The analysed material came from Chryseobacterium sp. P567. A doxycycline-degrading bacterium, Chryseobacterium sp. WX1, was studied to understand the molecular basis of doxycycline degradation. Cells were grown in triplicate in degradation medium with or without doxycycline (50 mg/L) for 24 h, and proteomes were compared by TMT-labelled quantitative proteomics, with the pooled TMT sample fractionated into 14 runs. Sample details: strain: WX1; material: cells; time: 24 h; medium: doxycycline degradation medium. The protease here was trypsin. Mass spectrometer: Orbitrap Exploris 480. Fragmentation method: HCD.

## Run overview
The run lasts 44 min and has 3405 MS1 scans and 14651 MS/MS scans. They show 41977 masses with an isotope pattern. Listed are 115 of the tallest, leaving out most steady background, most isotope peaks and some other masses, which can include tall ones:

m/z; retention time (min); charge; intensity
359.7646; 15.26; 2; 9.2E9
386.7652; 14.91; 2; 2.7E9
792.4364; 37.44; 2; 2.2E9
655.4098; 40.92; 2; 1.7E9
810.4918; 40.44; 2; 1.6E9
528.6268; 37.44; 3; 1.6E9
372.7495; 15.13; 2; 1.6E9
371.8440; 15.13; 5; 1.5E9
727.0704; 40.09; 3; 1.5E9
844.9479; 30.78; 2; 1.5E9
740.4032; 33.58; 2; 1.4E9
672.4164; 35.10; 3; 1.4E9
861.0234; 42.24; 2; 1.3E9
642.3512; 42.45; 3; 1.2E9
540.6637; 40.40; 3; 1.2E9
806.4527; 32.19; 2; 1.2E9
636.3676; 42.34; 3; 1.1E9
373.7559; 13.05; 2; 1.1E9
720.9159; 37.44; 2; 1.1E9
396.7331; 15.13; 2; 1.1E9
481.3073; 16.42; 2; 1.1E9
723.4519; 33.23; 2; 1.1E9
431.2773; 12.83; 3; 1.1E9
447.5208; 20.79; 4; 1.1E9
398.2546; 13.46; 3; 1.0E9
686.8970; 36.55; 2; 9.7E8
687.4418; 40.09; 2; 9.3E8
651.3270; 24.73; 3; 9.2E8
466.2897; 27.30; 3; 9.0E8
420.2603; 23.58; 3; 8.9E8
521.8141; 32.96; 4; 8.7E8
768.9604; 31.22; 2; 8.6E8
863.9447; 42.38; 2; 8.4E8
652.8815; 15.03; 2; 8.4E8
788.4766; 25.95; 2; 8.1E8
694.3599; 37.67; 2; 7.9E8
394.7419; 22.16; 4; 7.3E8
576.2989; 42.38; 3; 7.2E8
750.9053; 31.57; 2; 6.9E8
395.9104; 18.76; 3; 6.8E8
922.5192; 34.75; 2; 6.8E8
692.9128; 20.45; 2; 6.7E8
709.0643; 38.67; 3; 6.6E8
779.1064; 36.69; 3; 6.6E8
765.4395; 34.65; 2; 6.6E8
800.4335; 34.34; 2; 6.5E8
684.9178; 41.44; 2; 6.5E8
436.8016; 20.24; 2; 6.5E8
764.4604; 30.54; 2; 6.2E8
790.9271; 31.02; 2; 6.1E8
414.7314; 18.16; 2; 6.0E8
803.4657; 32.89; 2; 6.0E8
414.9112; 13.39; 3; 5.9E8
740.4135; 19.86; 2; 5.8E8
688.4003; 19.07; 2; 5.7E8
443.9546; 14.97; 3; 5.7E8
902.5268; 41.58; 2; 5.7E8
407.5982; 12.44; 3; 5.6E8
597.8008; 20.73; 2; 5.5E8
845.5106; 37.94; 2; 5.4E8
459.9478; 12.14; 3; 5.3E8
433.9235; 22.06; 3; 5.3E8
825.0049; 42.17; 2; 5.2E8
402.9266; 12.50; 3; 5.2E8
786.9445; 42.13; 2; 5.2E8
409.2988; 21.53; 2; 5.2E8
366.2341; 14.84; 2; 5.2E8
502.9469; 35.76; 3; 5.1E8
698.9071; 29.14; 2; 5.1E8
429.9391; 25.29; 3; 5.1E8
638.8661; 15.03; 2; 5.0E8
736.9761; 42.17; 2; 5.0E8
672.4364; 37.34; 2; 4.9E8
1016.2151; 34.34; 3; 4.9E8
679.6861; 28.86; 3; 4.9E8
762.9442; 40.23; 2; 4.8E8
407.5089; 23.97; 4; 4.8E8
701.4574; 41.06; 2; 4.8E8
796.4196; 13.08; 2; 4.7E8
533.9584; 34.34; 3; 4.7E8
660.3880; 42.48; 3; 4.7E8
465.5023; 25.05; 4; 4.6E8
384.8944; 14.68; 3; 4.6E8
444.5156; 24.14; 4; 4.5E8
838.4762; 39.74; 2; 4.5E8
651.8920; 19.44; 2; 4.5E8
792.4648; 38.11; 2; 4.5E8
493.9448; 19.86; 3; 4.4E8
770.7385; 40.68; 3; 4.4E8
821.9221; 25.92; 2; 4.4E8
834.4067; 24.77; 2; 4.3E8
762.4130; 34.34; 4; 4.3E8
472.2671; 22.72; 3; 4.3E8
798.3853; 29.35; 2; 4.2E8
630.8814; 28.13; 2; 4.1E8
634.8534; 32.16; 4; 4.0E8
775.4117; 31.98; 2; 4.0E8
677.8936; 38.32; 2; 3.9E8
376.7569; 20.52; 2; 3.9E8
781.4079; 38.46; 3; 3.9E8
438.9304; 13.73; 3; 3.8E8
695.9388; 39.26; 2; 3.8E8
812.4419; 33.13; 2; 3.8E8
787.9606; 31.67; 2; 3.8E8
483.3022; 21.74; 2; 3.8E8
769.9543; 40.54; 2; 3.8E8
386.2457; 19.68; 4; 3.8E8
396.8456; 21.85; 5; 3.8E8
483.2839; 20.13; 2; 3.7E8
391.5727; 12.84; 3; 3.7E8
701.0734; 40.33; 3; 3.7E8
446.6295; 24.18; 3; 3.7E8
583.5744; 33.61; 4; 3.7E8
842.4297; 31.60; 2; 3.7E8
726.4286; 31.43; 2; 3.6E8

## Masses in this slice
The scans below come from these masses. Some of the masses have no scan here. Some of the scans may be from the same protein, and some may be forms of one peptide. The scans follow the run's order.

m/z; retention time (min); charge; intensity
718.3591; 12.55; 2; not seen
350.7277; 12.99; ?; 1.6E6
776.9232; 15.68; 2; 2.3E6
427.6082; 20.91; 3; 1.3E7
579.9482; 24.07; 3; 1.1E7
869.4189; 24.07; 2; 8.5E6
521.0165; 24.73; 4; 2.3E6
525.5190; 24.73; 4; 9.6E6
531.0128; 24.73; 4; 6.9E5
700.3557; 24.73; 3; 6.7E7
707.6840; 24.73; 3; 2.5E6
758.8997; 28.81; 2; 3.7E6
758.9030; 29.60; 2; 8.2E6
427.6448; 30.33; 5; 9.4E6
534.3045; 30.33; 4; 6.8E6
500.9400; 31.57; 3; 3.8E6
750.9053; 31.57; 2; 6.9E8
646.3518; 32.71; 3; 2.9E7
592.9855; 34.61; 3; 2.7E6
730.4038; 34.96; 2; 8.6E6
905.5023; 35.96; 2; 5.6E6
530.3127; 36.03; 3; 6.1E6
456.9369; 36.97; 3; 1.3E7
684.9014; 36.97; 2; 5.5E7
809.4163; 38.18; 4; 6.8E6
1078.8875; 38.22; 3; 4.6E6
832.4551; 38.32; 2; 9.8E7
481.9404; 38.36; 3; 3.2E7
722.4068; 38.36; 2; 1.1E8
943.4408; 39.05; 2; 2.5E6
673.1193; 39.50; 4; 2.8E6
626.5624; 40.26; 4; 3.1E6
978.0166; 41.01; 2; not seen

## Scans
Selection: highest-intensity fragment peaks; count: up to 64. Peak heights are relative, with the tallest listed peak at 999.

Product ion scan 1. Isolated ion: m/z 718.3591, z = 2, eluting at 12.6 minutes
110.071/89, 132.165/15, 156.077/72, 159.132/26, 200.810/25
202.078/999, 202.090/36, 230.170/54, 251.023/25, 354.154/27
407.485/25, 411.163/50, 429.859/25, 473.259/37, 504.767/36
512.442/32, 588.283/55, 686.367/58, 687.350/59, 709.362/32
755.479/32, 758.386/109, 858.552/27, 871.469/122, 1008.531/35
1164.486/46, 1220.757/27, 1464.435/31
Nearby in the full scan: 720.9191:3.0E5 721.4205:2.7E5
Peak assignments: 110.071 [Imm-H] | 156.077 [y1+] | 230.170 [intact tag] | 411.163 [y4-NH3+] | 473.259 [b2+] | 504.767 [b7++] | 588.283 [b3+] | 687.350 [b4+] | 709.362 [precursor-H2O++] | 758.386 [b5+] | 871.469 [b6+] | 1008.531 [b7+]
Putative peptide: (tmt)-ENDVALHQSGH
Match probability: 0.99
From: L-2-hydroxyglutarate oxidase (EU348_05095, A0A411DJQ6, Chryseobacterium indologenes)

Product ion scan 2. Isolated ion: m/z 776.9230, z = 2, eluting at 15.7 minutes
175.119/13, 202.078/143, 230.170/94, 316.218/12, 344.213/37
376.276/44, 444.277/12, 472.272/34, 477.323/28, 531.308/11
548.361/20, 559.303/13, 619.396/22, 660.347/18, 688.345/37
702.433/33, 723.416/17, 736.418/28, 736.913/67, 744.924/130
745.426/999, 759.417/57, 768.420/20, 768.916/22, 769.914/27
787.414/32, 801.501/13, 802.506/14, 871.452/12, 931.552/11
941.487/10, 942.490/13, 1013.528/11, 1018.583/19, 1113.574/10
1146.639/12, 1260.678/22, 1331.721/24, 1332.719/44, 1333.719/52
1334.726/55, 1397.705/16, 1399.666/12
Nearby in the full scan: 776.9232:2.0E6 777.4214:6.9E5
Peak assignments: 230.170 [intact tag] | 316.218 [a1+] | 344.213 [b1+] | 376.276 [y1+] | 444.277 [a2+] | 472.272 [b2+] | 477.323 [y2+] | 531.308 [a3+] | 548.361 [y3+] | 559.303 [b3+] | 619.396 [y4+] | 660.347 [a4+] | 688.345 [b4+] | 702.433 [y5-CH4SO+] | 744.924 [precursor-CH4SO++] | 759.417 [a5+] | 787.414 [b5+] | 801.501 [y6-CH4SO+] | 941.487 [b7-CH4SO+] | 1113.574 [b9-CH4SO+]
Putative peptide: (tmt)-NQSEVM(ox)AATK(tmt)
Match probability: 0.90
From: Probable malate:quinone oxidoreductase (mqo, A0A411DPT8, Chryseobacterium indologenes)

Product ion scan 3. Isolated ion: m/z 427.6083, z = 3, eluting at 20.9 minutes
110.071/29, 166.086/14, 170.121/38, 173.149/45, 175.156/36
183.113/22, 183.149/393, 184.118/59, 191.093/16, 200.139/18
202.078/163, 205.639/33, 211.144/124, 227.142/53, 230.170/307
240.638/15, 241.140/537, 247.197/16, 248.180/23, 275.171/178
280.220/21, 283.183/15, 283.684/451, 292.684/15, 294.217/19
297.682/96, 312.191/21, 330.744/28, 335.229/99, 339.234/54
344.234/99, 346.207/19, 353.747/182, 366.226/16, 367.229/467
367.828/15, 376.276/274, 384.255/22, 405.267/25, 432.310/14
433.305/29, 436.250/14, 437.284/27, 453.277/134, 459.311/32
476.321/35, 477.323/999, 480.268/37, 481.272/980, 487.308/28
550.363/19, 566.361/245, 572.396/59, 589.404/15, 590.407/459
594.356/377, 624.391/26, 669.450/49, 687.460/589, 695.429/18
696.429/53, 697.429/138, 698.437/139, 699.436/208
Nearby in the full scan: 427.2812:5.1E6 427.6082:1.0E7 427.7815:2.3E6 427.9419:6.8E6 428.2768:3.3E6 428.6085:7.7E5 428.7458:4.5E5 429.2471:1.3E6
Peak assignments: 110.071 [Imm-H] | 183.149 [internal-IP-CO] | 184.118 [b1++] | 211.144 [internal-IP] | 230.170 [intact tag] | 241.140 [b2++] | 297.682 [b3++] | 312.191 [internal-PLT] | 335.229 [y4-H2O++] | 339.234 [a1+] | 344.234 [y4++] | 346.207 [b4++] | 367.229 [b1+] | 376.276 [y1+] | 453.277 [b6++] | 459.311 [y2-H2O+] | 477.323 [y2+] | 481.272 [b2+] | 566.361 [a3+] | 572.396 [y3-H2O+] | 590.407 [y3+] | 594.356 [b3+] | 669.450 [y4-H2O+] | 687.460 [y4+]
Putative peptide: (tmt)-HNIPLTK(tmt)
Match probability: 0.50
Other contenders: (tmt)-HNLPLTK(tmt), probability 0.50
The I/L forms fit the peaks equally well.
From: Probable malate:quinone oxidoreductase (mqo, A0A411DPT8, Chryseobacterium indologenes)

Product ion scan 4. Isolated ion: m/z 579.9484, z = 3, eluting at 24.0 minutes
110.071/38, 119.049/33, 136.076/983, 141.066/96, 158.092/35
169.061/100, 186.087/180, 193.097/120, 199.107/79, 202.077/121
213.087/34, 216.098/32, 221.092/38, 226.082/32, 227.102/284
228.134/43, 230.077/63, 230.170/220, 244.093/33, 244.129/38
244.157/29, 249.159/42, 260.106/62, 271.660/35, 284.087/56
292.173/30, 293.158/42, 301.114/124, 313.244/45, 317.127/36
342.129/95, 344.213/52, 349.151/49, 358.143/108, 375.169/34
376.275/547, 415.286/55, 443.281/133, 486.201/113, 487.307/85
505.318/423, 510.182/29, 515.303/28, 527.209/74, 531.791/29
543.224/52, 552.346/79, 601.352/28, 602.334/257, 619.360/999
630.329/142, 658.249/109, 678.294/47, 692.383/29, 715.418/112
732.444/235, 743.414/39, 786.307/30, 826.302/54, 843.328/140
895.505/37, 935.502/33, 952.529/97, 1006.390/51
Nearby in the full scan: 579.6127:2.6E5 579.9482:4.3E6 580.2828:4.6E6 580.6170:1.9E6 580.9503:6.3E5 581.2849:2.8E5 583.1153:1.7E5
Peak assignments: 136.076 [Imm-Y] | 158.092 [a2+] | 169.061 [b2-NH3+] | 186.087 [b2+] | 193.097 [internal-GY-CO] | 199.107 [internal-PE-CO] | 213.087 [internal-DP] | 216.098 [internal-NE-CO] | 221.092 [internal-GY] | 226.082 [internal-NE-H2O] | 227.102 [internal-PE] | 228.134 [internal-IN] | 230.077 [internal-ND] | 230.170 [intact tag] | 244.093 [internal-NE] | 244.157 [y2-H2O++] | 260.106 [internal-MQ] | 284.087 [b3-NH3+] | 301.114 [b3+] | 317.127 [internal-MQG] | 342.129 [internal-DPE] | 349.151 [internal-QGY] | 358.143 [internal-PEM] | 376.275 [y1+] | 486.201 [internal-PEMQ] | 487.307 [y2-H2O+] | 505.318 [y2+] | 510.182 [b5-NH3+] | 527.209 [b5+] | 531.791 [y7-H2O++] | 543.224 [internal-PEMQG] | 601.352 [y3-H2O+] | 602.334 [y3-NH3+] | 619.360 [y3+] | 658.249 [b6+] | 715.418 [y4-NH3+] | 732.444 [y4+] | 786.307 [b7+] | 826.302 [b8-NH3+] | 843.328 [b8+] | 895.505 [y5+] | 935.502 [y6-NH3+] | 952.529 [y6+] | 1006.390 [b9+]
Putative peptide: ANDPEMQGYINEK(tmt)
Match probability: 0.99
From: a variant or close relative of Gliding motility lipoprotein GldJ (gldJ, A0A411DIU1, Chryseobacterium indologenes)

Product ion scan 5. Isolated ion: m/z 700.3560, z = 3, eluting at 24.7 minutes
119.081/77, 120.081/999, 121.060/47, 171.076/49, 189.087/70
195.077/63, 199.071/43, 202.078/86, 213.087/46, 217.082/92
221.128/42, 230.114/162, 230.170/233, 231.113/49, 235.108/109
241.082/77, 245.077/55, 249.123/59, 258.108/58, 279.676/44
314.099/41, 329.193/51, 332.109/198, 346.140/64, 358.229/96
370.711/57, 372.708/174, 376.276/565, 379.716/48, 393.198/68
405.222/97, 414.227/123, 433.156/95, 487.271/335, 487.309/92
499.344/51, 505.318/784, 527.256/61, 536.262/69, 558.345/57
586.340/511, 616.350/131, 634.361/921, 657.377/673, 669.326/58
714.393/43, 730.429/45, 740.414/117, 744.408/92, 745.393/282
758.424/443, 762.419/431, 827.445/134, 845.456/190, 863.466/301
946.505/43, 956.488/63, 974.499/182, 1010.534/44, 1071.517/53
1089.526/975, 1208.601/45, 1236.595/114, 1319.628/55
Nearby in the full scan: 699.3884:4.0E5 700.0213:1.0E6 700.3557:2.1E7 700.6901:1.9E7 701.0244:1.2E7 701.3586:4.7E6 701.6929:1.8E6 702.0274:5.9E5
Peak assignments: 120.081 [Imm-F] | 171.076 [internal-TS-H2O] | 189.087 [internal-TS] | 199.071 [internal-SE-H2O] | 217.082 [internal-SE] | 221.128 [internal-FT-CO] | 230.114 [internal-TQ] | 230.170 [intact tag] | 231.113 [internal-FT-H2O] | 245.077 [internal-ED] | 249.123 [internal-FT] | 258.108 [internal-QE] | 314.099 [internal-SED-H2O] | 332.109 [internal-SED] | 358.229 [b1+] | 372.708 [y4-H2O++] | 376.276 [y1+] | 433.156 [internal-TSED] | 487.271 [b2+] | 487.309 [y2-H2O+] | 505.318 [y2+] | 558.345 [a3+] | 586.340 [b3+] | 616.350 [y3-H2O+] | 634.361 [y3+] | 657.377 [b4+] | 730.429 [a5+] | 740.414 [b5-H2O+] | 744.408 [y4-H2O+] | 745.393 [y4-NH3+] | 758.424 [b5+] | 762.419 [y4+] | 827.445 [b6-H2O+] | 845.456 [b6+] | 863.466 [y5+] | 946.505 [a7+] | 956.488 [b7-H2O+] | 974.499 [b7+] | 1010.534 [y6+] | 1071.517 [b8-H2O+] | 1089.526 [b8+] | 1208.601 [a9+] | 1236.595 [b9+] | 1319.628 [b10-H2O+]
Putative peptide: (tmt)-QEVATSEDFTQEEK(tmt)
Match probability: 0.99
From: 3-hydroxy-3-methylglutaryl coenzyme A reductase (EU348_06450, A0A411DKI6, Chryseobacterium indologenes)

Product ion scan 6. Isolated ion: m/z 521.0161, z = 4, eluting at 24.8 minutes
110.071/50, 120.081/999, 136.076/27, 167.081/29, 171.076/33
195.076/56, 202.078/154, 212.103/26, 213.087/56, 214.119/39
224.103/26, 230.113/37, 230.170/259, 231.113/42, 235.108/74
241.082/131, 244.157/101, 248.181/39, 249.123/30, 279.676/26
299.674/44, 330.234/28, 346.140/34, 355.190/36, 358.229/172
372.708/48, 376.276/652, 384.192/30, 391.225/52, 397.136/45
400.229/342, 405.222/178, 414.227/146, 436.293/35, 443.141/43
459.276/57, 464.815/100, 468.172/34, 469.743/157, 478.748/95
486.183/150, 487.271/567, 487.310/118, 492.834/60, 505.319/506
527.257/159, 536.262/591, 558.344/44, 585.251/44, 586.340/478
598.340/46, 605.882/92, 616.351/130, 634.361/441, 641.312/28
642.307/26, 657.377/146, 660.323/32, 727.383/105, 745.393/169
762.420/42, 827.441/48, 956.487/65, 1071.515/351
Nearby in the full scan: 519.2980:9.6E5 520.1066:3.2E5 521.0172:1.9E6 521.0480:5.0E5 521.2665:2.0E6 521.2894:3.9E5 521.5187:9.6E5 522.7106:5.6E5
Peak assignments: 120.081 [Imm-F] | 171.076 [internal-T(-h2o)S] | 212.103 [internal-TQ-H2O] | 230.113 [internal-TQ] | 230.170 [intact tag] | 231.113 [internal-FT-H2O] | 244.157 [y2-H2O++] | 249.123 [internal-FT] | 330.234 [a1+] | 358.229 [b1+] | 372.708 [y4-H2O++] | 376.276 [y1+] | 459.276 [a2+] | 487.271 [b2+] | 487.310 [y2-H2O+] | 505.319 [y2+] | 558.344 [a3+] | 586.340 [b3+] | 616.351 [y3-H2O+] | 634.361 [y3+] | 657.377 [b4+] | 745.393 [y4-NH3+] | 762.420 [y4+] | 827.441 [b6+] | 956.487 [b7+] | 1071.515 [b8+]
Putative peptide: (tmt)-QEVAT(-h2o)SEDFTQEEK(tmt)
Match probability: 0.45
Other contenders: (tmt)-QEVATS(-h2o)EDFTQEEK(tmt), probability 0.40
Localization is not certain.
From: 3-hydroxy-3-methylglutaryl coenzyme A reductase (EU348_06450, A0A411DKI6, Chryseobacterium indologenes)

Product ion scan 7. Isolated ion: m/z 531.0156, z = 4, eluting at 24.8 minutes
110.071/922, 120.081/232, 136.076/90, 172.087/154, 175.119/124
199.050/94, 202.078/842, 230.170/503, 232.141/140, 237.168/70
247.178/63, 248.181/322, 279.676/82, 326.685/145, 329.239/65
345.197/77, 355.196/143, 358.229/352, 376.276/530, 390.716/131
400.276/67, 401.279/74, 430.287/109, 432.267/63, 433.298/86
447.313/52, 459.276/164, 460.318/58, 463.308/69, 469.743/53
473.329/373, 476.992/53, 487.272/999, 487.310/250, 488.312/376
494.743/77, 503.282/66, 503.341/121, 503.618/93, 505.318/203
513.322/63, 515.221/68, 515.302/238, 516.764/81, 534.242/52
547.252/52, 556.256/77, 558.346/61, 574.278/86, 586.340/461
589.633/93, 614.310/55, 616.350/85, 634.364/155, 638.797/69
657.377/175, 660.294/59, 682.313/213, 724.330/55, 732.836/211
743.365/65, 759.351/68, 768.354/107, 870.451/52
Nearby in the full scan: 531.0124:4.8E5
Relative to scan 5, this peptide measures about 21.99 Da heavier. The peaks in common include that scan's b1+, b2+, b3+, b4+, y1+, y2+ and y3+.
Peak assignments: 120.081 [Imm-F] | 230.170 [intact tag] | 358.229 [b1+] | 376.276 [y1+] | 459.276 [a2+] | 487.272 [b2+] | 487.310 [y2-H2O+] | 505.318 [y2+] | 558.346 [a3+] | 574.278 [y7++] | 586.340 [b3+] | 616.350 [y3-H2O+] | 634.364 [y3+] | 638.797 [y8++] | 657.377 [b4+] | 682.313 [y9++] | 724.330 [y10-NH3++] | 732.836 [y10++] | 759.351 [y11-H2O++] | 768.354 [y11++]
Putative peptide: (tmt)-QEVATSEDFTQEEK(tmt), carrying a sodium ion in place of a proton (+21.982 Da) at an undetermined site
Match probability: 0.90
From: 3-hydroxy-3-methylglutaryl coenzyme A reductase (EU348_06450, A0A411DKI6, Chryseobacterium indologenes)

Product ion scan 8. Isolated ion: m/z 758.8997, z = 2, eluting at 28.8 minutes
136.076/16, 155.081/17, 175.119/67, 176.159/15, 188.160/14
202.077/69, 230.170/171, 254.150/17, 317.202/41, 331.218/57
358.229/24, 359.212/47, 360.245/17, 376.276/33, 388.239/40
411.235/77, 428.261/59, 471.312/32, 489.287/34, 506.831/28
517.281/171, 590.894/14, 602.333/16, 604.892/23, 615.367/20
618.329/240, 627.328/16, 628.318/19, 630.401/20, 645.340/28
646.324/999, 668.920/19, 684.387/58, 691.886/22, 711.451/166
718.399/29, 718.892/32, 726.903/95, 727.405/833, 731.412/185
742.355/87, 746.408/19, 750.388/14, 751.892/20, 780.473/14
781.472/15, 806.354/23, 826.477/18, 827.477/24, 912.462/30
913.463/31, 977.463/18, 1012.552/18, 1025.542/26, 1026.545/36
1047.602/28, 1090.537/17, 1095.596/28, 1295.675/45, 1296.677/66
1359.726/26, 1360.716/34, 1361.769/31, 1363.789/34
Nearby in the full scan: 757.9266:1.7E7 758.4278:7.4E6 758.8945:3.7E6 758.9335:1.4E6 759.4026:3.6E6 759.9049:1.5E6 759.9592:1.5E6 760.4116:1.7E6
Peak assignments: 175.119 [y1+] | 230.170 [intact tag] | 331.218 [a1+] | 359.212 [b1+] | 411.235 [y4-NH3+] | 428.261 [y4+] | 627.328 [b4-CH4SO+] | 711.451 [y7+] | 726.903 [precursor-CH4SO++] | 742.355 [b5-CH4SO+] | 750.388 [precursor-NH3++] | 806.354 [b5+] | 826.477 [y8+] | 912.462 [b7-CH4SO+] | 913.463 [b7-CH4SO+ M+1] | 1025.542 [b8-CH4SO+]
Putative peptide: (tmt)-EM(ox)ANN(deam)GLIPGVR
Match probability: 0.50
From: Small ribosomal subunit protein uS14 (rpsN, A0A0N0IVA5, Chryseobacterium indologenes), if the peptide is right

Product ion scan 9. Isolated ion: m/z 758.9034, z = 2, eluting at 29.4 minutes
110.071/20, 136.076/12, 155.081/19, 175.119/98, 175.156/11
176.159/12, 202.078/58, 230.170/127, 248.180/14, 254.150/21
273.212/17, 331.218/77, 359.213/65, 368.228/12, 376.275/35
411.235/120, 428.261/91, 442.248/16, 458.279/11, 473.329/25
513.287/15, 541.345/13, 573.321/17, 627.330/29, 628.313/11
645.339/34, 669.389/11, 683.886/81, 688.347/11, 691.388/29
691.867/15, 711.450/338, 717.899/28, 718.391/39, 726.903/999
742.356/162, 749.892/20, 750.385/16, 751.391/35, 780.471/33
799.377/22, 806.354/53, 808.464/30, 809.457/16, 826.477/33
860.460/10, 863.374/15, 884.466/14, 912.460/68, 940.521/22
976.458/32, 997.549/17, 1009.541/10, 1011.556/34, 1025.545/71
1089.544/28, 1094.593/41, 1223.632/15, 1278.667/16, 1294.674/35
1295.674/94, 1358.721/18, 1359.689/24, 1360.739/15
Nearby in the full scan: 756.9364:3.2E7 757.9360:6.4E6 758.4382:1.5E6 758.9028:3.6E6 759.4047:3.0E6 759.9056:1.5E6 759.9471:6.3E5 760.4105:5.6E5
Peak assignments: 175.119 [y1+] | 230.170 [intact tag] | 254.150 [internal-PGV] | 331.218 [a1+] | 359.213 [b1+] | 411.235 [y4-NH3+] | 428.261 [y4+] | 442.248 [b2-CH4SO+] | 513.287 [b3-CH4SO+] | 541.345 [y5+] | 627.330 [b4-CH4SO+] | 711.450 [y7+] | 726.903 [precursor-CH4SO++] | 742.356 [b5-CH4SO+] | 749.892 [precursor-H2O++] | 750.385 [precursor-NH3++] | 799.377 [b6-CH4SO+] | 806.354 [b5+] | 809.457 [y8-NH3+] | 826.477 [y8+] | 863.374 [b6+] | 912.460 [b7-CH4SO+] | 940.521 [y9+] | 976.458 [b7+] | 1011.556 [y10+] | 1025.545 [b8-CH4SO+] | 1089.544 [b8+] | 1094.593 [y11-CH4SO+]
Putative peptide: (tmt)-EM(ox)ANN(deam)GLIPGVR
Match probability: 0.99
From: Small ribosomal subunit protein uS14 (rpsN, A0A0N0IVA5, Chryseobacterium indologenes)

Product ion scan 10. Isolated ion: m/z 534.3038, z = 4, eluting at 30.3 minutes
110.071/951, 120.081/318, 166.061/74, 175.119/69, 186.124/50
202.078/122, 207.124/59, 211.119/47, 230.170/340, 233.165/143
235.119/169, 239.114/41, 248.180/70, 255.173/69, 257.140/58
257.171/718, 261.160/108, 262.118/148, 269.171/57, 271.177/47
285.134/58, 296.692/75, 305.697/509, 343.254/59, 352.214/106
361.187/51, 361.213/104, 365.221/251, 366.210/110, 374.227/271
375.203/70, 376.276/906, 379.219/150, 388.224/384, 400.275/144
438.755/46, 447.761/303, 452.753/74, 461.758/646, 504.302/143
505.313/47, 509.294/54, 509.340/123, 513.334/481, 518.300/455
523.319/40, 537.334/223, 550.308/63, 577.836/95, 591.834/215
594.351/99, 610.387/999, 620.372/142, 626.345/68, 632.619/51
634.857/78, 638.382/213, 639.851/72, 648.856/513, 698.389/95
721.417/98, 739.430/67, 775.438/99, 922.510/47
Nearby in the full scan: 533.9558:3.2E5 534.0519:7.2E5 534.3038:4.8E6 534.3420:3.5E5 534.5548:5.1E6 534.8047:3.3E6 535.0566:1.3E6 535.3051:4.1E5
Peak assignments: 110.071 [Imm-H] | 120.081 [Imm-F] | 207.124 [internal-PH-CO] | 211.119 [internal-HT-CO] | 230.170 [intact tag] | 233.165 [internal-FI-CO] | 235.119 [internal-PH] | 239.114 [internal-HT] | 257.140 [internal-HF-CO] | 257.171 [y2++] | 261.160 [internal-FI] | 262.118 [internal-FN] | 269.171 [b3++] | 285.134 [internal-HF] | 305.697 [y3++] | 343.254 [b1+] | 361.187 [internal-FNV] | 361.213 [y4-H2O++] | 375.203 [internal-IFN] | 376.276 [y1+] | 379.219 [b5-H2O++] | 388.224 [b5++] | 400.275 [b2+] | 452.753 [b6-H2O++] | 461.758 [b6++] | 509.294 [b7-H2O++] | 509.340 [a3+] | 513.334 [y2+] | 518.300 [b7++] | 537.334 [b3+] | 550.308 [y7++] | 591.834 [b8++] | 610.387 [y3+] | 620.372 [b4-H2O+] | 638.382 [b4+] | 639.851 [b9-H2O++] | 648.856 [b9++] | 698.389 [b10++] | 721.417 [y4-H2O+] | 739.430 [y4+] | 775.438 [b5+] | 922.510 [b6+]
Putative peptide: (tmt)-LGHTHFIFNVEPHK(tmt)
Match probability: 0.99
From: 3-hydroxy-3-methylglutaryl coenzyme A reductase (EU348_06450, A0A411DKI6, Chryseobacterium indologenes)

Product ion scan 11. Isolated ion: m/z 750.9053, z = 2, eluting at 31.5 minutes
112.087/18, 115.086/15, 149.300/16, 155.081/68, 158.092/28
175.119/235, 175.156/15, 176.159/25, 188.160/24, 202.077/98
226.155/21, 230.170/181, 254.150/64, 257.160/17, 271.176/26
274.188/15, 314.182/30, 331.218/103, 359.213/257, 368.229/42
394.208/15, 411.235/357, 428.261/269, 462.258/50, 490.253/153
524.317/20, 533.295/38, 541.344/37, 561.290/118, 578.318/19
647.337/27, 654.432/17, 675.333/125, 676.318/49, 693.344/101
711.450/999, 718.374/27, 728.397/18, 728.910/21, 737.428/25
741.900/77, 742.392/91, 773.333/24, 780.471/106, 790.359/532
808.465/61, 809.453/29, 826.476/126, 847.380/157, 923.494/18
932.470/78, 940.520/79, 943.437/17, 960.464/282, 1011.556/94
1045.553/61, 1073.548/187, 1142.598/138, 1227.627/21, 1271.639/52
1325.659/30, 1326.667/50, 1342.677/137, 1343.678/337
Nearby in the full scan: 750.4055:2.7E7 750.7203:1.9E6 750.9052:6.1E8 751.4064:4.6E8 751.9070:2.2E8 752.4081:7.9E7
Compared with scan 9, the neutral mass is about 16.00 Da lighter. Shared peaks include scan 9's b1+, y1+, y4+, y5+, y7+, y8+, y9+ and y10+. Shifted by that mass: that scan's b5+ to 790.359, b6+ to 847.380, b7+ to 960.464, b8+ to 1073.548.
Peak assignments: 112.087 [Imm-R-NH3] | 155.081 [internal-PG] | 158.092 [y1-NH3+] | 175.119 [y1+] | 230.170 [intact tag] | 254.150 [internal-PGV] | 257.160 [y2-NH3+] | 274.188 [y2+] | 314.182 [y3-NH3+] | 331.218 [a1+] | 359.213 [b1+] | 411.235 [y4-NH3+] | 428.261 [y4+] | 462.258 [a2+] | 490.253 [b2+] | 524.317 [y5-NH3+] | 533.295 [a3+] | 541.344 [y5+] | 561.290 [b3+] | 647.337 [a4+] | 654.432 [y6+] | 675.333 [b4+] | 711.450 [y7+] | 741.900 [precursor-H2O++] | 742.392 [precursor-NH3++] | 773.333 [b5-NH3+] | 790.359 [b5+] | 809.453 [y8-NH3+] | 826.476 [y8+] | 847.380 [b6+] | 923.494 [y9-NH3+] | 932.470 [a7+] | 940.520 [y9+] | 943.437 [b7-NH3+] | 960.464 [b7+] | 1011.556 [y10+] | 1045.553 [a8+] | 1073.548 [b8+] | 1142.598 [y11+] | 1227.627 [b10+]
Putative peptide: (tmt)-EMANN(deam)GLIPGVR
Match probability: 0.99
From: Small ribosomal subunit protein uS14 (rpsN, A0A0N0IVA5, Chryseobacterium indologenes)

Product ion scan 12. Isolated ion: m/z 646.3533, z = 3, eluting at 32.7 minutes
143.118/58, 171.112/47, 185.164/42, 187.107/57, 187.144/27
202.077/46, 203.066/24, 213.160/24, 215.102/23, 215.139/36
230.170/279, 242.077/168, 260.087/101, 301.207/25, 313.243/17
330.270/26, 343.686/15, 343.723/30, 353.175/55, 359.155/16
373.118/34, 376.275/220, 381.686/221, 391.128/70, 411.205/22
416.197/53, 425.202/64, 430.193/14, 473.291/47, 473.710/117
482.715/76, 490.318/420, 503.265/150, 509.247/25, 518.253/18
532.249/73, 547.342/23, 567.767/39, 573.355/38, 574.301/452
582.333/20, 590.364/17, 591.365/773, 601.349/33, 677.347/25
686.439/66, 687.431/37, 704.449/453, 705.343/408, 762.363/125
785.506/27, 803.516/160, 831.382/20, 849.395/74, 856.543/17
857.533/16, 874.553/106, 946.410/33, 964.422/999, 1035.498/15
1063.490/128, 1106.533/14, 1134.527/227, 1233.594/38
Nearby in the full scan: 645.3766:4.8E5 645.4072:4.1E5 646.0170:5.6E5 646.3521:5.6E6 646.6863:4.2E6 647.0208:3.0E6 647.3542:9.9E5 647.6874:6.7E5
Peak assignments: 143.118 [internal-VA-CO] | 171.112 [internal-VA] | 185.164 [internal-VL-CO] | 187.107 [internal-DV-CO] | 187.144 [internal-LT-CO] | 203.066 [internal-SD] | 213.160 [internal-VL] | 215.102 [internal-DV] | 215.139 [internal-LT] | 230.170 [intact tag] | 242.077 [internal-GSD-H2O] | 260.087 [internal-GSD] | 301.207 [b1+] | 343.723 [y4-H2O++] | 359.155 [internal-GSDV] | 376.275 [y1+] | 391.128 [internal-MGSD] | 473.291 [y2-NH3+] | 490.318 [y2+] | 503.265 [b3+] | 573.355 [y3-H2O+] | 574.301 [b4+] | 591.365 [y3+] | 677.347 [a5+] | 686.439 [y4-H2O+] | 704.449 [y4+] | 705.343 [b5+] | 762.363 [b6+] | 785.506 [y5-H2O+] | 803.516 [y5+] | 831.382 [b7-H2O+] | 849.395 [b7+] | 856.543 [y6-H2O+] | 857.533 [y6-NH3+] | 874.553 [y6+] | 946.410 [b8-H2O+] | 964.422 [b8+] | 1035.498 [a9+] | 1063.490 [b9+] | 1106.533 [a10+] | 1134.527 [b10+] | 1233.594 [b11+]
Putative peptide: (tmt)-ASDAMGSDVAVLTNK(tmt)
Match probability: 0.99
From: RagB/SusD family nutrient uptake outer membrane protein (EU348_17180, A0A411DR05, Chryseobacterium indologenes)

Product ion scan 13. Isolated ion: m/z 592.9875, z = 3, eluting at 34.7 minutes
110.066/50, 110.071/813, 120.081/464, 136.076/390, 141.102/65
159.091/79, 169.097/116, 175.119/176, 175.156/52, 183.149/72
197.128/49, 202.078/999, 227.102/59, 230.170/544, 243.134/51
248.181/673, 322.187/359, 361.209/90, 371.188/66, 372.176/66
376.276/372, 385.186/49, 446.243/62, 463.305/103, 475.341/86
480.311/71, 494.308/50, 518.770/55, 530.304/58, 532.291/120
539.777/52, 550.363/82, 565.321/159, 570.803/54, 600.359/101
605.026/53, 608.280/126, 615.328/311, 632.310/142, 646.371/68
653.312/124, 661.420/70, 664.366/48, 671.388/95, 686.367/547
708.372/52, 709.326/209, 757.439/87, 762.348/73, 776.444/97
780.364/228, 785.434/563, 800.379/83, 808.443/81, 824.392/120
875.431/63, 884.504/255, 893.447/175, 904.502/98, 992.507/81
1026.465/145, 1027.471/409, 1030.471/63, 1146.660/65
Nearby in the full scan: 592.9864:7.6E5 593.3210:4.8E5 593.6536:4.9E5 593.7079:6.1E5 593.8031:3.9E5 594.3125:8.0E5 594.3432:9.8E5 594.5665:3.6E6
Peak assignments: 120.081 [Imm-F] | 175.119 [y1+] | 230.170 [intact tag] | 322.187 [y2+] | 608.280 [y5+] | 615.328 [b4+] | 686.367 [b5+] | 708.372 [y14-H2O++] | 709.326 [y6+] | 757.439 [a6+] | 762.348 [y7-H2O+] | 780.364 [y7+] | 785.434 [b6+] | 875.431 [y8-H2O+] | 884.504 [b7+] | 893.447 [y8+] | 992.507 [y9+]
Putative peptide: (tmt)-NGVDAVVIATGNDFR
Match probability: 0.99
From: 3-hydroxy-3-methylglutaryl coenzyme A reductase (EU348_06450, A0A411DKI6, Chryseobacterium indologenes)

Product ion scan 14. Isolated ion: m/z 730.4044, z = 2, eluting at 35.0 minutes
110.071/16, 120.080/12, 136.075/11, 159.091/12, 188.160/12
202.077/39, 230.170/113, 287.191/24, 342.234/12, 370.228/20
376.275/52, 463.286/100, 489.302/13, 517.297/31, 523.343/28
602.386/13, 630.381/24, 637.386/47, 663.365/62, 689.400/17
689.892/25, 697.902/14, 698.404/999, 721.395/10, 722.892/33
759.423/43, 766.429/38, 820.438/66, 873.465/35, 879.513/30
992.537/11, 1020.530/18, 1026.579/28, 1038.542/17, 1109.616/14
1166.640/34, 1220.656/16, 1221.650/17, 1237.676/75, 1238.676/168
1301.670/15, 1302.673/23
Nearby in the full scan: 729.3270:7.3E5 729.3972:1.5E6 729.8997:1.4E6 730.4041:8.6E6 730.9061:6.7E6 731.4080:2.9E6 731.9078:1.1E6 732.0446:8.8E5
Peak assignments: 120.080 [Imm-F] | 230.170 [intact tag] | 287.191 [b1+] | 370.228 [b2-CH4SO+] | 376.275 [y1+] | 517.297 [b3-CH4SO+] | 523.343 [y2+] | 630.381 [b4-CH4SO+] | 637.386 [y3+] | 698.404 [precursor-CH4SO++] | 721.395 [precursor-H2O++] | 759.423 [b5-CH4SO+] | 766.429 [y4+] | 873.465 [b6-CH4SO+] | 879.513 [y5+] | 1020.530 [b7-CH4SO+] | 1026.579 [y6+] | 1109.616 [y7-CH4SO+]
Putative peptide: (tmt)-GM(ox)FLENFK(tmt)
Match probability: 0.90
From: Gliding motility lipoprotein GldJ (gldJ, A0A411DIU1, Chryseobacterium indologenes)

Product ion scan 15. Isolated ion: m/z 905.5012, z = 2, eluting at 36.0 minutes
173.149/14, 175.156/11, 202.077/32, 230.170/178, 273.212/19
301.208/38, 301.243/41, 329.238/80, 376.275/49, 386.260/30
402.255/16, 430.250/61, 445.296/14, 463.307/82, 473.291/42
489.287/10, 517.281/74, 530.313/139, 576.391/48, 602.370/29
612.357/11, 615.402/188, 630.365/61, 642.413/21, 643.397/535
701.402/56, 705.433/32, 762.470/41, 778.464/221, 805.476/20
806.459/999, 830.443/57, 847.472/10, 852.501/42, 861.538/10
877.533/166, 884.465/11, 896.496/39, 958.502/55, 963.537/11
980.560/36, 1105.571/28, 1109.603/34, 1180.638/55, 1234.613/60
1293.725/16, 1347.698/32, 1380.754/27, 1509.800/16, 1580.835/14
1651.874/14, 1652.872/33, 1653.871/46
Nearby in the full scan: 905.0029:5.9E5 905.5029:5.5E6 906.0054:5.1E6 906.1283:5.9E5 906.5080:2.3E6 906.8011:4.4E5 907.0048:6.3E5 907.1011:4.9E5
Peak assignments: 230.170 [intact tag] | 273.212 [a1+] | 301.208 [b1+] | 376.275 [y1+] | 402.255 [a2+] | 430.250 [b2+] | 445.296 [y2-H2O+] | 463.307 [y2+] | 489.287 [a3+] | 517.281 [b3+] | 576.391 [y3+] | 602.370 [a4+] | 612.357 [b4-H2O+] | 630.365 [b4+] | 701.402 [b5+] | 705.433 [y4+] | 830.443 [b6+] | 852.501 [y5+] | 896.496 [precursor-H2O++] | 958.502 [b7+] | 963.537 [y6-NH3+] | 980.560 [y6+] | 1105.571 [b8+] | 1109.603 [y7+] | 1180.638 [y8+] | 1234.613 [b9+] | 1293.725 [y9+] | 1347.698 [b10+] | 1380.754 [y10+] | 1509.800 [y11+]
Putative peptide: (tmt)-AESIAEQFEISK(tmt)
Match probability: 0.99
From: Probable malate:quinone oxidoreductase (mqo, A0A411DPT8, Chryseobacterium indologenes)

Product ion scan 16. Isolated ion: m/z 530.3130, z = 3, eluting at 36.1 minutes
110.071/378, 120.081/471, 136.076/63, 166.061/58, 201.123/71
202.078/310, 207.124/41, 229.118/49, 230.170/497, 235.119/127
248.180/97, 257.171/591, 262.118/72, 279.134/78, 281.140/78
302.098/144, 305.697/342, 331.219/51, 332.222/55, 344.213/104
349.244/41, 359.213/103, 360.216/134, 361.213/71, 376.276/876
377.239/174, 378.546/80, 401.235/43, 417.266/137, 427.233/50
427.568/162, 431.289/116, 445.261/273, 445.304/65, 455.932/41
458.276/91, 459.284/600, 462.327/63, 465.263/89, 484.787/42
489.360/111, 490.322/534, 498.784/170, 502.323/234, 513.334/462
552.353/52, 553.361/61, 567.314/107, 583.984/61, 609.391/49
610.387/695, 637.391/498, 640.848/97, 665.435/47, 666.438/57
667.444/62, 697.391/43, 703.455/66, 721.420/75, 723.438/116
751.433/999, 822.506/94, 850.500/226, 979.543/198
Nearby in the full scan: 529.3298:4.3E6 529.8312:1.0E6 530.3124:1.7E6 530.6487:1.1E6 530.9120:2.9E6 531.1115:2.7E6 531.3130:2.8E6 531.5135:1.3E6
Relative to scan 10, the neutral mass is about 545.27 Da lighter. Recurring here: that scan's y1+, y2+, y2++, y3+ and y3++. Moved by the same mass: scan 10's b6+ to 377.239 (b1+ here).
Peak assignments: 110.071 [Imm-H] | 120.081 [Imm-F] | 201.123 [internal-VE-CO] | 207.124 [internal-PH-CO] | 229.118 [internal-VE] | 230.170 [intact tag] | 235.119 [internal-PH] | 257.171 [y2++] | 262.118 [internal-FN] | 305.697 [y3++] | 349.244 [a1+] | 361.213 [y4-H2O++] | 376.276 [y1+] | 377.239 [b1+] | 462.327 [a2+] | 490.322 [b2+] | 513.334 [y2+] | 609.391 [a3+] | 610.387 [y3+] | 637.391 [b3+] | 721.420 [y4-H2O+] | 723.438 [a4+] | 751.433 [b4+] | 822.506 [a5+] | 850.500 [b5+] | 979.543 [b6+]
Putative peptide: (tmt)-FIFNVEPHK(tmt)
Match probability: 0.99
From: 3-hydroxy-3-methylglutaryl coenzyme A reductase (EU348_06450, A0A411DKI6, Chryseobacterium indologenes)

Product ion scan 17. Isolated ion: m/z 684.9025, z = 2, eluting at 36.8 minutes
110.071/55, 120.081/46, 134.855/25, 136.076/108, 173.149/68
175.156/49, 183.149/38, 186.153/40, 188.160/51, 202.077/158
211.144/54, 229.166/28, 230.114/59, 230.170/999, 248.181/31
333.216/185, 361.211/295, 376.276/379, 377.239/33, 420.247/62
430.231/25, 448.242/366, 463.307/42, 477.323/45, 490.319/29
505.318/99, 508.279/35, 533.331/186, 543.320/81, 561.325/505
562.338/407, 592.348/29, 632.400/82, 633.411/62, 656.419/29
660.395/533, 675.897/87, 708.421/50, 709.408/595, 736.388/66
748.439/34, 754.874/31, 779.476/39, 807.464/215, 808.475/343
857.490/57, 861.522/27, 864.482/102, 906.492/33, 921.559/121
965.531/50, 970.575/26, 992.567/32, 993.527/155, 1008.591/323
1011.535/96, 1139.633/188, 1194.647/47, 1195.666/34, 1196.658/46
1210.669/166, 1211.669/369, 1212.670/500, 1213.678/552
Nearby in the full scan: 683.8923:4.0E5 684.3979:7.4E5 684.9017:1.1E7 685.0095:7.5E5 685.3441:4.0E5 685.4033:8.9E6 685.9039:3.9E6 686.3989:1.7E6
Peak assignments: 120.081 [Imm-F] | 230.170 [intact tag] | 333.216 [a1+] | 361.211 [b1+] | 376.276 [y1+] | 420.247 [a2+] | 430.231 [b2-H2O+] | 448.242 [b2+] | 505.318 [y2+] | 533.331 [a3+] | 543.320 [b3-H2O+] | 561.325 [b3+] | 562.338 [y3+] | 632.400 [a4+] | 660.395 [b4+] | 675.897 [precursor-H2O++] | 709.408 [y4+] | 807.464 [b5+] | 808.475 [y5+] | 864.482 [b6+] | 921.559 [y6+] | 965.531 [a7+] | 993.527 [b7+] | 1008.591 [y7+]
Putative peptide: (tmt)-MSLVFGEK(tmt)
Match probability: 0.99
From: Probable malate:quinone oxidoreductase (mqo, A0A411DPT8, Chryseobacterium indologenes)

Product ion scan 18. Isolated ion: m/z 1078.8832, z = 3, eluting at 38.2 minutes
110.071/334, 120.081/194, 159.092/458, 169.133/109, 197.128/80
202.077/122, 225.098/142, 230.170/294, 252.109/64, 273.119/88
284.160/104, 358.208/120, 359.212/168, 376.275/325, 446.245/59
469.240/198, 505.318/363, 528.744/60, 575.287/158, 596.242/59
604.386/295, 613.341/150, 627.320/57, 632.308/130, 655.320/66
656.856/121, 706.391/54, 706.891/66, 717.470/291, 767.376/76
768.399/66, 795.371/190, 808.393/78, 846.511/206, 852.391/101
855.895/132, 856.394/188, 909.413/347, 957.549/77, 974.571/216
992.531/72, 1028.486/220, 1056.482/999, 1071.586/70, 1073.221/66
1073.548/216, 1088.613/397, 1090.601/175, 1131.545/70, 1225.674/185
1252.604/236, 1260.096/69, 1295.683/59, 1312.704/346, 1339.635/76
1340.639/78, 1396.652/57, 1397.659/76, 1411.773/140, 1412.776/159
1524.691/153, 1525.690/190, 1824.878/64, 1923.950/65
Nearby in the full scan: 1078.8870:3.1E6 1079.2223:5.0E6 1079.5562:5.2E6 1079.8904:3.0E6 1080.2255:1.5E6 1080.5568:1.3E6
Peak assignments: 110.071 [Imm-H] | 120.081 [Imm-F] | 159.092 [Imm-W] | 169.133 [internal-PV-CO] | 197.128 [internal-PV] | 225.098 [internal-SH] | 230.170 [intact tag] | 252.109 [internal-HN] | 273.119 [internal-SGQ] | 284.160 [internal-PVS] | 359.212 [b1+] | 376.275 [y1+] | 446.245 [b2+] | 469.240 [internal-PVSGQ] | 505.318 [y2+] | 575.287 [b3+] | 604.386 [y3+] | 613.341 [y8++] | 632.308 [b4+] | 655.320 [internal-PVSGQW] | 656.856 [y9++] | 706.391 [y10++] | 706.891 [y10++ M+1] | 717.470 [y4+] | 767.376 [a5+] | 795.371 [b5+] | 846.511 [y5+] | 852.391 [b6+] | 909.413 [b7+] | 957.549 [y6-NH3+] | 974.571 [y6+] | 1028.486 [a8+] | 1056.482 [b8+] | 1071.586 [y7-NH3+] | 1073.221 [precursor-NH3+++] | 1073.548 [precursor-NH3+++ M+1] | 1088.613 [y7+] | 1225.674 [y8+] | 1252.604 [b10+] | 1295.683 [y9-NH3+] | 1312.704 [y9+] | 1339.635 [b11+] | 1340.639 [b11+ M+1] | 1396.652 [b12+] | 1397.659 [b12+ M+1] | 1411.773 [y10+] | 1412.776 [y10+ M+1]
Putative peptide: (tmt)-ESEGYGGFPVSGQWLVSHNQELVEK(tmt)
Match probability: 0.99
From: Probable malate:quinone oxidoreductase (mqo, A0A411DPT8, Chryseobacterium indologenes)

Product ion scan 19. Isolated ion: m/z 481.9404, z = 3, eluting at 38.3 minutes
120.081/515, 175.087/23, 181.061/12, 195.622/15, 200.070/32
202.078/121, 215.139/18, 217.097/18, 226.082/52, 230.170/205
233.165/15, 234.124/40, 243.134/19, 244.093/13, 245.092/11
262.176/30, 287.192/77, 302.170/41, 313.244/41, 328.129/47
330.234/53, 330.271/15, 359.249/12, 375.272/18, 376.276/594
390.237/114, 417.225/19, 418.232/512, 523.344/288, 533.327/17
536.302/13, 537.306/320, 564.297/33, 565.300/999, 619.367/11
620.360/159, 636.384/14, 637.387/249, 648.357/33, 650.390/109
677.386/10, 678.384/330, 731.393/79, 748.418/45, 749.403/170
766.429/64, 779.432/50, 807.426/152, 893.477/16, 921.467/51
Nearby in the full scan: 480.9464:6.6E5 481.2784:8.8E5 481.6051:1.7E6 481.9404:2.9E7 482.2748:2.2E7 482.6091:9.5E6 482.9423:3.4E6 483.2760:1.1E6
Compared with scan 14, the neutral mass is about 15.99 Da lighter. The peaks in common include that scan's b1+, y1+, y2+, y3+ and y4+.
Peak assignments: 120.081 [Imm-F] | 215.139 [internal-LE-CO] | 226.082 [internal-EN-H2O] | 230.170 [intact tag] | 243.134 [internal-LE] | 244.093 [internal-EN] | 262.176 [y2++] | 287.192 [b1+] | 359.249 [y1-NH3+] | 376.276 [y1+] | 390.237 [a2+] | 418.232 [b2+] | 523.344 [y2+] | 537.306 [a3+] | 565.300 [b3+] | 620.360 [y3-NH3+] | 637.387 [y3+] | 650.390 [a4+] | 678.384 [b4+] | 748.418 [y4-H2O+] | 749.403 [y4-NH3+] | 766.429 [y4+] | 779.432 [a5+] | 807.426 [b5+] | 893.477 [a6+] | 921.467 [b6+]
Putative peptide: (tmt)-GMFLENFK(tmt)
Match probability: 0.99
From: Gliding motility lipoprotein GldJ (gldJ, A0A411DIU1, Chryseobacterium indologenes)

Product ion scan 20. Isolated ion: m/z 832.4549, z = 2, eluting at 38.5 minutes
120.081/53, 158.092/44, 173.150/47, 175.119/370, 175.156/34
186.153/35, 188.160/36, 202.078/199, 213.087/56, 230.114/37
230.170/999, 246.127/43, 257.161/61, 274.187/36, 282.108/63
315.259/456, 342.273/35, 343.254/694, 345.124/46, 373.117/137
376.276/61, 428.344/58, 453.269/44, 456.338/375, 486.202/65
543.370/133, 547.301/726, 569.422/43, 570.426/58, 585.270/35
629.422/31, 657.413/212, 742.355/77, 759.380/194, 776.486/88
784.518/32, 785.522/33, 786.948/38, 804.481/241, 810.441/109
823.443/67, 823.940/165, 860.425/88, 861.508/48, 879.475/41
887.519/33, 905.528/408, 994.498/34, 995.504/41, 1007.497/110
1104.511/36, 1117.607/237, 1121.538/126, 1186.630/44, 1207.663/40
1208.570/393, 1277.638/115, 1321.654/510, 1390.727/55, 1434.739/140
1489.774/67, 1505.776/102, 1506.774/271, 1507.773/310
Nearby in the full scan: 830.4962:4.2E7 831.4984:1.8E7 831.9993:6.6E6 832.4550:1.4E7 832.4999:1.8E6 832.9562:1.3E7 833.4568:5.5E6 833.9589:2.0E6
Peak assignments: 120.081 [Imm-F] | 158.092 [y1-NH3+] | 175.119 [y1+] | 213.087 [internal-PD] | 230.170 [intact tag] | 257.161 [y2-NH3+] | 274.187 [y2+] | 315.259 [a1+] | 343.254 [b1+] | 373.117 [internal-PDC(cam)] | 428.344 [a2+] | 456.338 [b2+] | 486.202 [internal-PDC(cam)I] | 543.370 [b3+] | 547.301 [y4+] | 585.270 [internal-PDC(cam)IV] | 657.413 [b4+] | 742.355 [y6-NH3+] | 759.380 [y6+] | 776.486 [a5+] | 804.481 [b5+] | 823.443 [precursor-H2O++] | 823.940 [precursor-NH3++] | 860.425 [y7+] | 887.519 [b6-H2O+] | 905.528 [b6+] | 1007.497 [y8+] | 1104.511 [y9-NH3+] | 1117.607 [b8+] | 1121.538 [y9+] | 1208.570 [y10+] | 1277.638 [b9+] | 1321.654 [y11+] | 1390.727 [b10+]
Putative peptide: (tmt)-ILSNFTPDC(cam)IVR
Match probability: 0.50
Other contenders: (tmt)-ILSNFTPDC(cam)LVR, probability 0.50
The I/L forms fit the peaks equally well.
From: 3-hydroxy-3-methylglutaryl coenzyme A reductase (EU348_06450, A0A411DKI6, Chryseobacterium indologenes)

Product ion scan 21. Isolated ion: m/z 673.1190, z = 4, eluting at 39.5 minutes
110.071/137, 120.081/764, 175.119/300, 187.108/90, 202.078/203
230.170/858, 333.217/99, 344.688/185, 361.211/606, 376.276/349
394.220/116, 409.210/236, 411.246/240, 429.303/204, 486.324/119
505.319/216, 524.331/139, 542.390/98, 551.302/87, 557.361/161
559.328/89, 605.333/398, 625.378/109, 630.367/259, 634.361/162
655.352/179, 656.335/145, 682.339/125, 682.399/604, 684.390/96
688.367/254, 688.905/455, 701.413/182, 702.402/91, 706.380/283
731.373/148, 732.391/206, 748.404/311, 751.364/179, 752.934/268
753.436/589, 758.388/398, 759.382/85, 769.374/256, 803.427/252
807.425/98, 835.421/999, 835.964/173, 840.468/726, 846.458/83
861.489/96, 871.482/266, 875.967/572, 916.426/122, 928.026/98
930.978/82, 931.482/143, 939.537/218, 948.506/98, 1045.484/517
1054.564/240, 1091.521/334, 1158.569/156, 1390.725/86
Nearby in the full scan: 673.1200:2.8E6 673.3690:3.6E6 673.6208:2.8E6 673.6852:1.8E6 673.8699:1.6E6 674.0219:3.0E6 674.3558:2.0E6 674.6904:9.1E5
Peak assignments: 110.071 [Imm-H] | 120.081 [Imm-F] | 175.119 [y1+] | 187.108 [internal-VS] | 230.170 [intact tag] | 333.217 [a1+] | 361.211 [b1+] | 394.220 [y3-NH3+] | 411.246 [y3+] | 429.303 [internal-AK(tmt)] | 486.324 [internal-K(tmt)Q] | 524.331 [y4+] | 542.390 [internal-IAK(tmt)] | 557.361 [internal-AK(tmt)Q] | 605.333 [b3+] | 625.378 [y5+] | 682.399 [y6+] | 688.367 [b4-H2O+] | 688.905 [b8++] | 706.380 [b4+] | 732.391 [internal-K(tmt)QMD] | 752.934 [b9++] | 753.436 [y7+] | 807.425 [a5+] | 835.421 [b5+] | 835.964 [y13++] | 840.468 [y8+] | 871.482 [y14++] | 875.967 [b11++] | 928.026 [y15++] | 939.537 [y9+] | 948.506 [b6+] | 1054.564 [y10+]
Putative peptide: (tmt)-MPFTEIAK(tmt)QMDVSAGTIHVR
Match probability: 0.99
From: AsnC family transcriptional regulator (EU348_15220, A0A411DQ01, Chryseobacterium indologenes)

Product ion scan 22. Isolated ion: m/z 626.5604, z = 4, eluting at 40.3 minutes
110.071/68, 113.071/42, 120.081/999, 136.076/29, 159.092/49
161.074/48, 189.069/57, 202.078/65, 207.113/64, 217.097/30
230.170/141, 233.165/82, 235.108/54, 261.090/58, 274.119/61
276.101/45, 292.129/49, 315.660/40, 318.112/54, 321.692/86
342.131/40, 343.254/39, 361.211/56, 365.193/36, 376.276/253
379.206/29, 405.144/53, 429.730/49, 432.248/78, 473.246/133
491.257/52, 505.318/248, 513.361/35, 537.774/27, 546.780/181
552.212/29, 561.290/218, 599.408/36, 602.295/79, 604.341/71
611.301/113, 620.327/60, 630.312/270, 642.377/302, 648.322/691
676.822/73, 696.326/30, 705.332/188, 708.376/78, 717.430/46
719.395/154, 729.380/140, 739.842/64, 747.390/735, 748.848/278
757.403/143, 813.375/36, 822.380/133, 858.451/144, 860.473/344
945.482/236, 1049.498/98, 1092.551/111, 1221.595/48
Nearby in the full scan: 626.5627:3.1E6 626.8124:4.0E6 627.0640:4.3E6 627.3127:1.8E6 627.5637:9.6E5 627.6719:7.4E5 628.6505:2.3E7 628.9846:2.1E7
Peak assignments: 110.071 [Imm-H] | 120.081 [Imm-F] | 161.074 [internal-GM-CO] | 189.069 [internal-GM] | 207.113 [internal-FS-CO] | 217.097 [internal-FS-H2O] | 230.170 [intact tag] | 235.108 [internal-FS] | 261.090 [internal-ME] | 274.119 [internal-FSG-H2O] | 276.101 [internal-SGM] | 292.129 [internal-FSG] | 318.112 [internal-GME] | 321.692 [y3++] | 361.211 [b1+] | 376.276 [y1+] | 379.206 [y4++] | 405.144 [internal-SGME] | 429.730 [y5++] | 432.248 [b2+] | 473.246 [y6++] | 505.318 [y2+] | 537.774 [y7-H2O++] | 546.780 [y7++] | 561.290 [b3+] | 602.295 [y8-H2O++] | 611.301 [y8++] | 620.327 [a4+] | 630.312 [b4-H2O+] | 642.377 [y3+] | 648.322 [b4+] | 676.822 [y9++] | 696.326 [y10-H2O++] | 705.332 [y10++] | 719.395 [a5+] | 729.380 [b5-H2O+] | 739.842 [y11-H2O++] | 747.390 [b5+] | 748.848 [y11++] | 757.403 [y4+] | 813.375 [y12-H2O++] | 822.380 [y12++] | 858.451 [y5+] | 860.473 [b6+] | 945.482 [y6+] | 1092.551 [y7+] | 1221.595 [y8+]
Putative peptide: (tmt)-MAESVLFSGMEFSTDHEK(tmt)
Match probability: 0.99
From: Probable malate:quinone oxidoreductase (mqo, A0A411DPT8, Chryseobacterium indologenes)

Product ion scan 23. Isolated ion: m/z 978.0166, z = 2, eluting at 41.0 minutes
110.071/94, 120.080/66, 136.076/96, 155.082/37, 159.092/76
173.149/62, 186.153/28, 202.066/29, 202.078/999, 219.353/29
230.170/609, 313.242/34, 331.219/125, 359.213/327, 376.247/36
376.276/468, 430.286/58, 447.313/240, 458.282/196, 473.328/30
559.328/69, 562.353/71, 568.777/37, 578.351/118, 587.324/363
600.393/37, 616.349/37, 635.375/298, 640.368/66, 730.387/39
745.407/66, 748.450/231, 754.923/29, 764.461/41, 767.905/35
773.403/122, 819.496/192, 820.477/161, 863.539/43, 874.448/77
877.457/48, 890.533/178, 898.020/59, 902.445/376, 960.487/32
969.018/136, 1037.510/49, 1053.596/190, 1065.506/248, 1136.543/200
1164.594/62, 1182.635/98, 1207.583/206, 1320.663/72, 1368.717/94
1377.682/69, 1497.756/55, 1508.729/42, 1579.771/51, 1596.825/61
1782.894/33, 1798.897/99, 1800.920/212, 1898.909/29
Peak assignments: 136.076 [Imm-Y] | 159.092 [Imm-W] | 230.170 [intact tag] | 331.219 [a1+] | 359.213 [b1+] | 376.276 [y1+] | 430.286 [a2+] | 447.313 [y2+] | 458.282 [b2+] | 559.328 [a3+] | 578.351 [y3+] | 587.324 [b3+] | 635.375 [y4+] | 745.407 [a4+] | 773.403 [b4+] | 819.496 [y6+] | 874.448 [a5+] | 890.533 [y7+] | 902.445 [b5+] | 969.018 [precursor-H2O++] | 1037.510 [a6+] | 1053.596 [y8+] | 1065.506 [b6+] | 1136.543 [b7+] | 1182.635 [y9+] | 1207.583 [b8+] | 1320.663 [b9+] | 1368.717 [y10+] | 1377.682 [b10+] | 1497.756 [y11+] | 1508.729 [b11+] | 1579.771 [b12+] | 1596.825 [y12+]
Putative peptide: (tmt)-EVEWEYAALGMAK(tmt)
Match probability: 0.99
From: Gliding motility lipoprotein GldJ (gldJ, A0A411DIU1, Chryseobacterium indologenes)

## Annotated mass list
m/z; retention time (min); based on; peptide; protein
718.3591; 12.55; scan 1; (tmt)-ENDVALHQSGH; L-2-hydroxyglutarate oxidase (A0A411DJQ6)
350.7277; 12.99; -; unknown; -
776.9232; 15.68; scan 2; (tmt)-NQSEVM(ox)AATK(tmt); mqo
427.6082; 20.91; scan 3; (tmt)-HNIPLTK(tmt) (I or L uncertain); mqo
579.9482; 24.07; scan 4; ANDPEMQGYINEK(tmt); a variant or close relative of gldJ
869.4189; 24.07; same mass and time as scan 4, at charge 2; ANDPEMQGYINEK(tmt); a variant or close relative of gldJ
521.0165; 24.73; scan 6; (tmt)-QEVAT(-h2o)SEDFTQEEK(tmt) (site uncertain); 3-hydroxy-3-methylglutaryl coenzyme A reductase (A0A411DKI6)
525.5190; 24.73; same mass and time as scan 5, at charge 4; (tmt)-QEVATSEDFTQEEK(tmt); 3-hydroxy-3-methylglutaryl coenzyme A reductase (A0A411DKI6)
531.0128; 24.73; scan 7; (tmt)-QEVATSEDFTQEEK(tmt) with a sodium ion in place of a proton (+21.982 Da) (unlocalised); 3-hydroxy-3-methylglutaryl coenzyme A reductase (A0A411DKI6)
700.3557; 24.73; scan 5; (tmt)-QEVATSEDFTQEEK(tmt); 3-hydroxy-3-methylglutaryl coenzyme A reductase (A0A411DKI6)
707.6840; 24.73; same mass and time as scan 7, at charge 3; (tmt)-QEVATSEDFTQEEK(tmt) + a sodium ion in place of a proton (+21.982 Da) (site open); 3-hydroxy-3-methylglutaryl coenzyme A reductase (A0A411DKI6)
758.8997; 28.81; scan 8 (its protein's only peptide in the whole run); (tmt)-EM(ox)ANN(deam)GLIPGVR (only a guess); rpsN, if the peptide is right (rests on one peptide)
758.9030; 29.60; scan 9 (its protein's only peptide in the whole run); (tmt)-EM(ox)ANN(deam)GLIPGVR; rpsN (rests on one peptide)
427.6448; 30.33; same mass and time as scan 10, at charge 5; (tmt)-LGHTHFIFNVEPHK(tmt); 3-hydroxy-3-methylglutaryl coenzyme A reductase (A0A411DKI6)
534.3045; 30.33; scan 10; (tmt)-LGHTHFIFNVEPHK(tmt); 3-hydroxy-3-methylglutaryl coenzyme A reductase (A0A411DKI6)
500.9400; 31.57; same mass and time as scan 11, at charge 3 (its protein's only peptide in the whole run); (tmt)-EMANN(deam)GLIPGVR; rpsN (rests on one peptide)
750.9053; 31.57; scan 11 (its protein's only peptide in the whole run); (tmt)-EMANN(deam)GLIPGVR; rpsN (rests on one peptide)
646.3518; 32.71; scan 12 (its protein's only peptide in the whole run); (tmt)-ASDAMGSDVAVLTNK(tmt); RagB/SusD family nutrient uptake outer membrane protein (A0A411DR05) (rests on one peptide)
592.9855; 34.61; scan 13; (tmt)-NGVDAVVIATGNDFR; 3-hydroxy-3-methylglutaryl coenzyme A reductase (A0A411DKI6)
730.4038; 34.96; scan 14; (tmt)-GM(ox)FLENFK(tmt); gldJ
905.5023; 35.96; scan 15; (tmt)-AESIAEQFEISK(tmt); mqo
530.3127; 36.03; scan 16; (tmt)-FIFNVEPHK(tmt); 3-hydroxy-3-methylglutaryl coenzyme A reductase (A0A411DKI6)
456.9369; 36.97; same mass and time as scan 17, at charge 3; (tmt)-MSLVFGEK(tmt); mqo
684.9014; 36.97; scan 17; (tmt)-MSLVFGEK(tmt); mqo
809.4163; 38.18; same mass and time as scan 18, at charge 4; (tmt)-ESEGYGGFPVSGQWLVSHNQELVEK(tmt); mqo
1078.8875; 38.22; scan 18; (tmt)-ESEGYGGFPVSGQWLVSHNQELVEK(tmt); mqo
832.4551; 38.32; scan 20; (tmt)-ILSNFTPDC(cam)IVR (I or L uncertain); 3-hydroxy-3-methylglutaryl coenzyme A reductase (A0A411DKI6)
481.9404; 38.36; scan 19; (tmt)-GMFLENFK(tmt); gldJ
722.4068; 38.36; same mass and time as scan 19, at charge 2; (tmt)-GMFLENFK(tmt); gldJ
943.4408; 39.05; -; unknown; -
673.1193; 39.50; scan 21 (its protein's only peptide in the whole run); (tmt)-MPFTEIAK(tmt)QMDVSAGTIHVR; AsnC family transcriptional regulator (A0A411DQ01) (rests on one peptide)
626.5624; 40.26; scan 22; (tmt)-MAESVLFSGMEFSTDHEK(tmt); mqo
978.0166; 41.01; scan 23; (tmt)-EVEWEYAALGMAK(tmt); gldJ

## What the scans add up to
- Scans 2, 3, 15, 17, 18 and 22: 6 peptides of Probable malate:quinone oxidoreductase (mqo, A0A411DPT8, Chryseobacterium indologenes). These scans cover residues 87-98, 123-130, 142-159, 172-181, 265-289 and 360-366 of its 501 residues.
- Scans 4, 14, 19 and 23: 3 peptides of Gliding motility lipoprotein GldJ (gldJ, A0A411DIU1, Chryseobacterium indologenes) or of its close relatives.
- Scans 5, 6, 7, 10, 13, 16 and 20: 5 peptides of 3-hydroxy-3-methylglutaryl coenzyme A reductase (EU348_06450, A0A411DKI6, Chryseobacterium indologenes). These scans cover residues 116-129, 206-219, 228-239 and 287-301 of its 442 residues.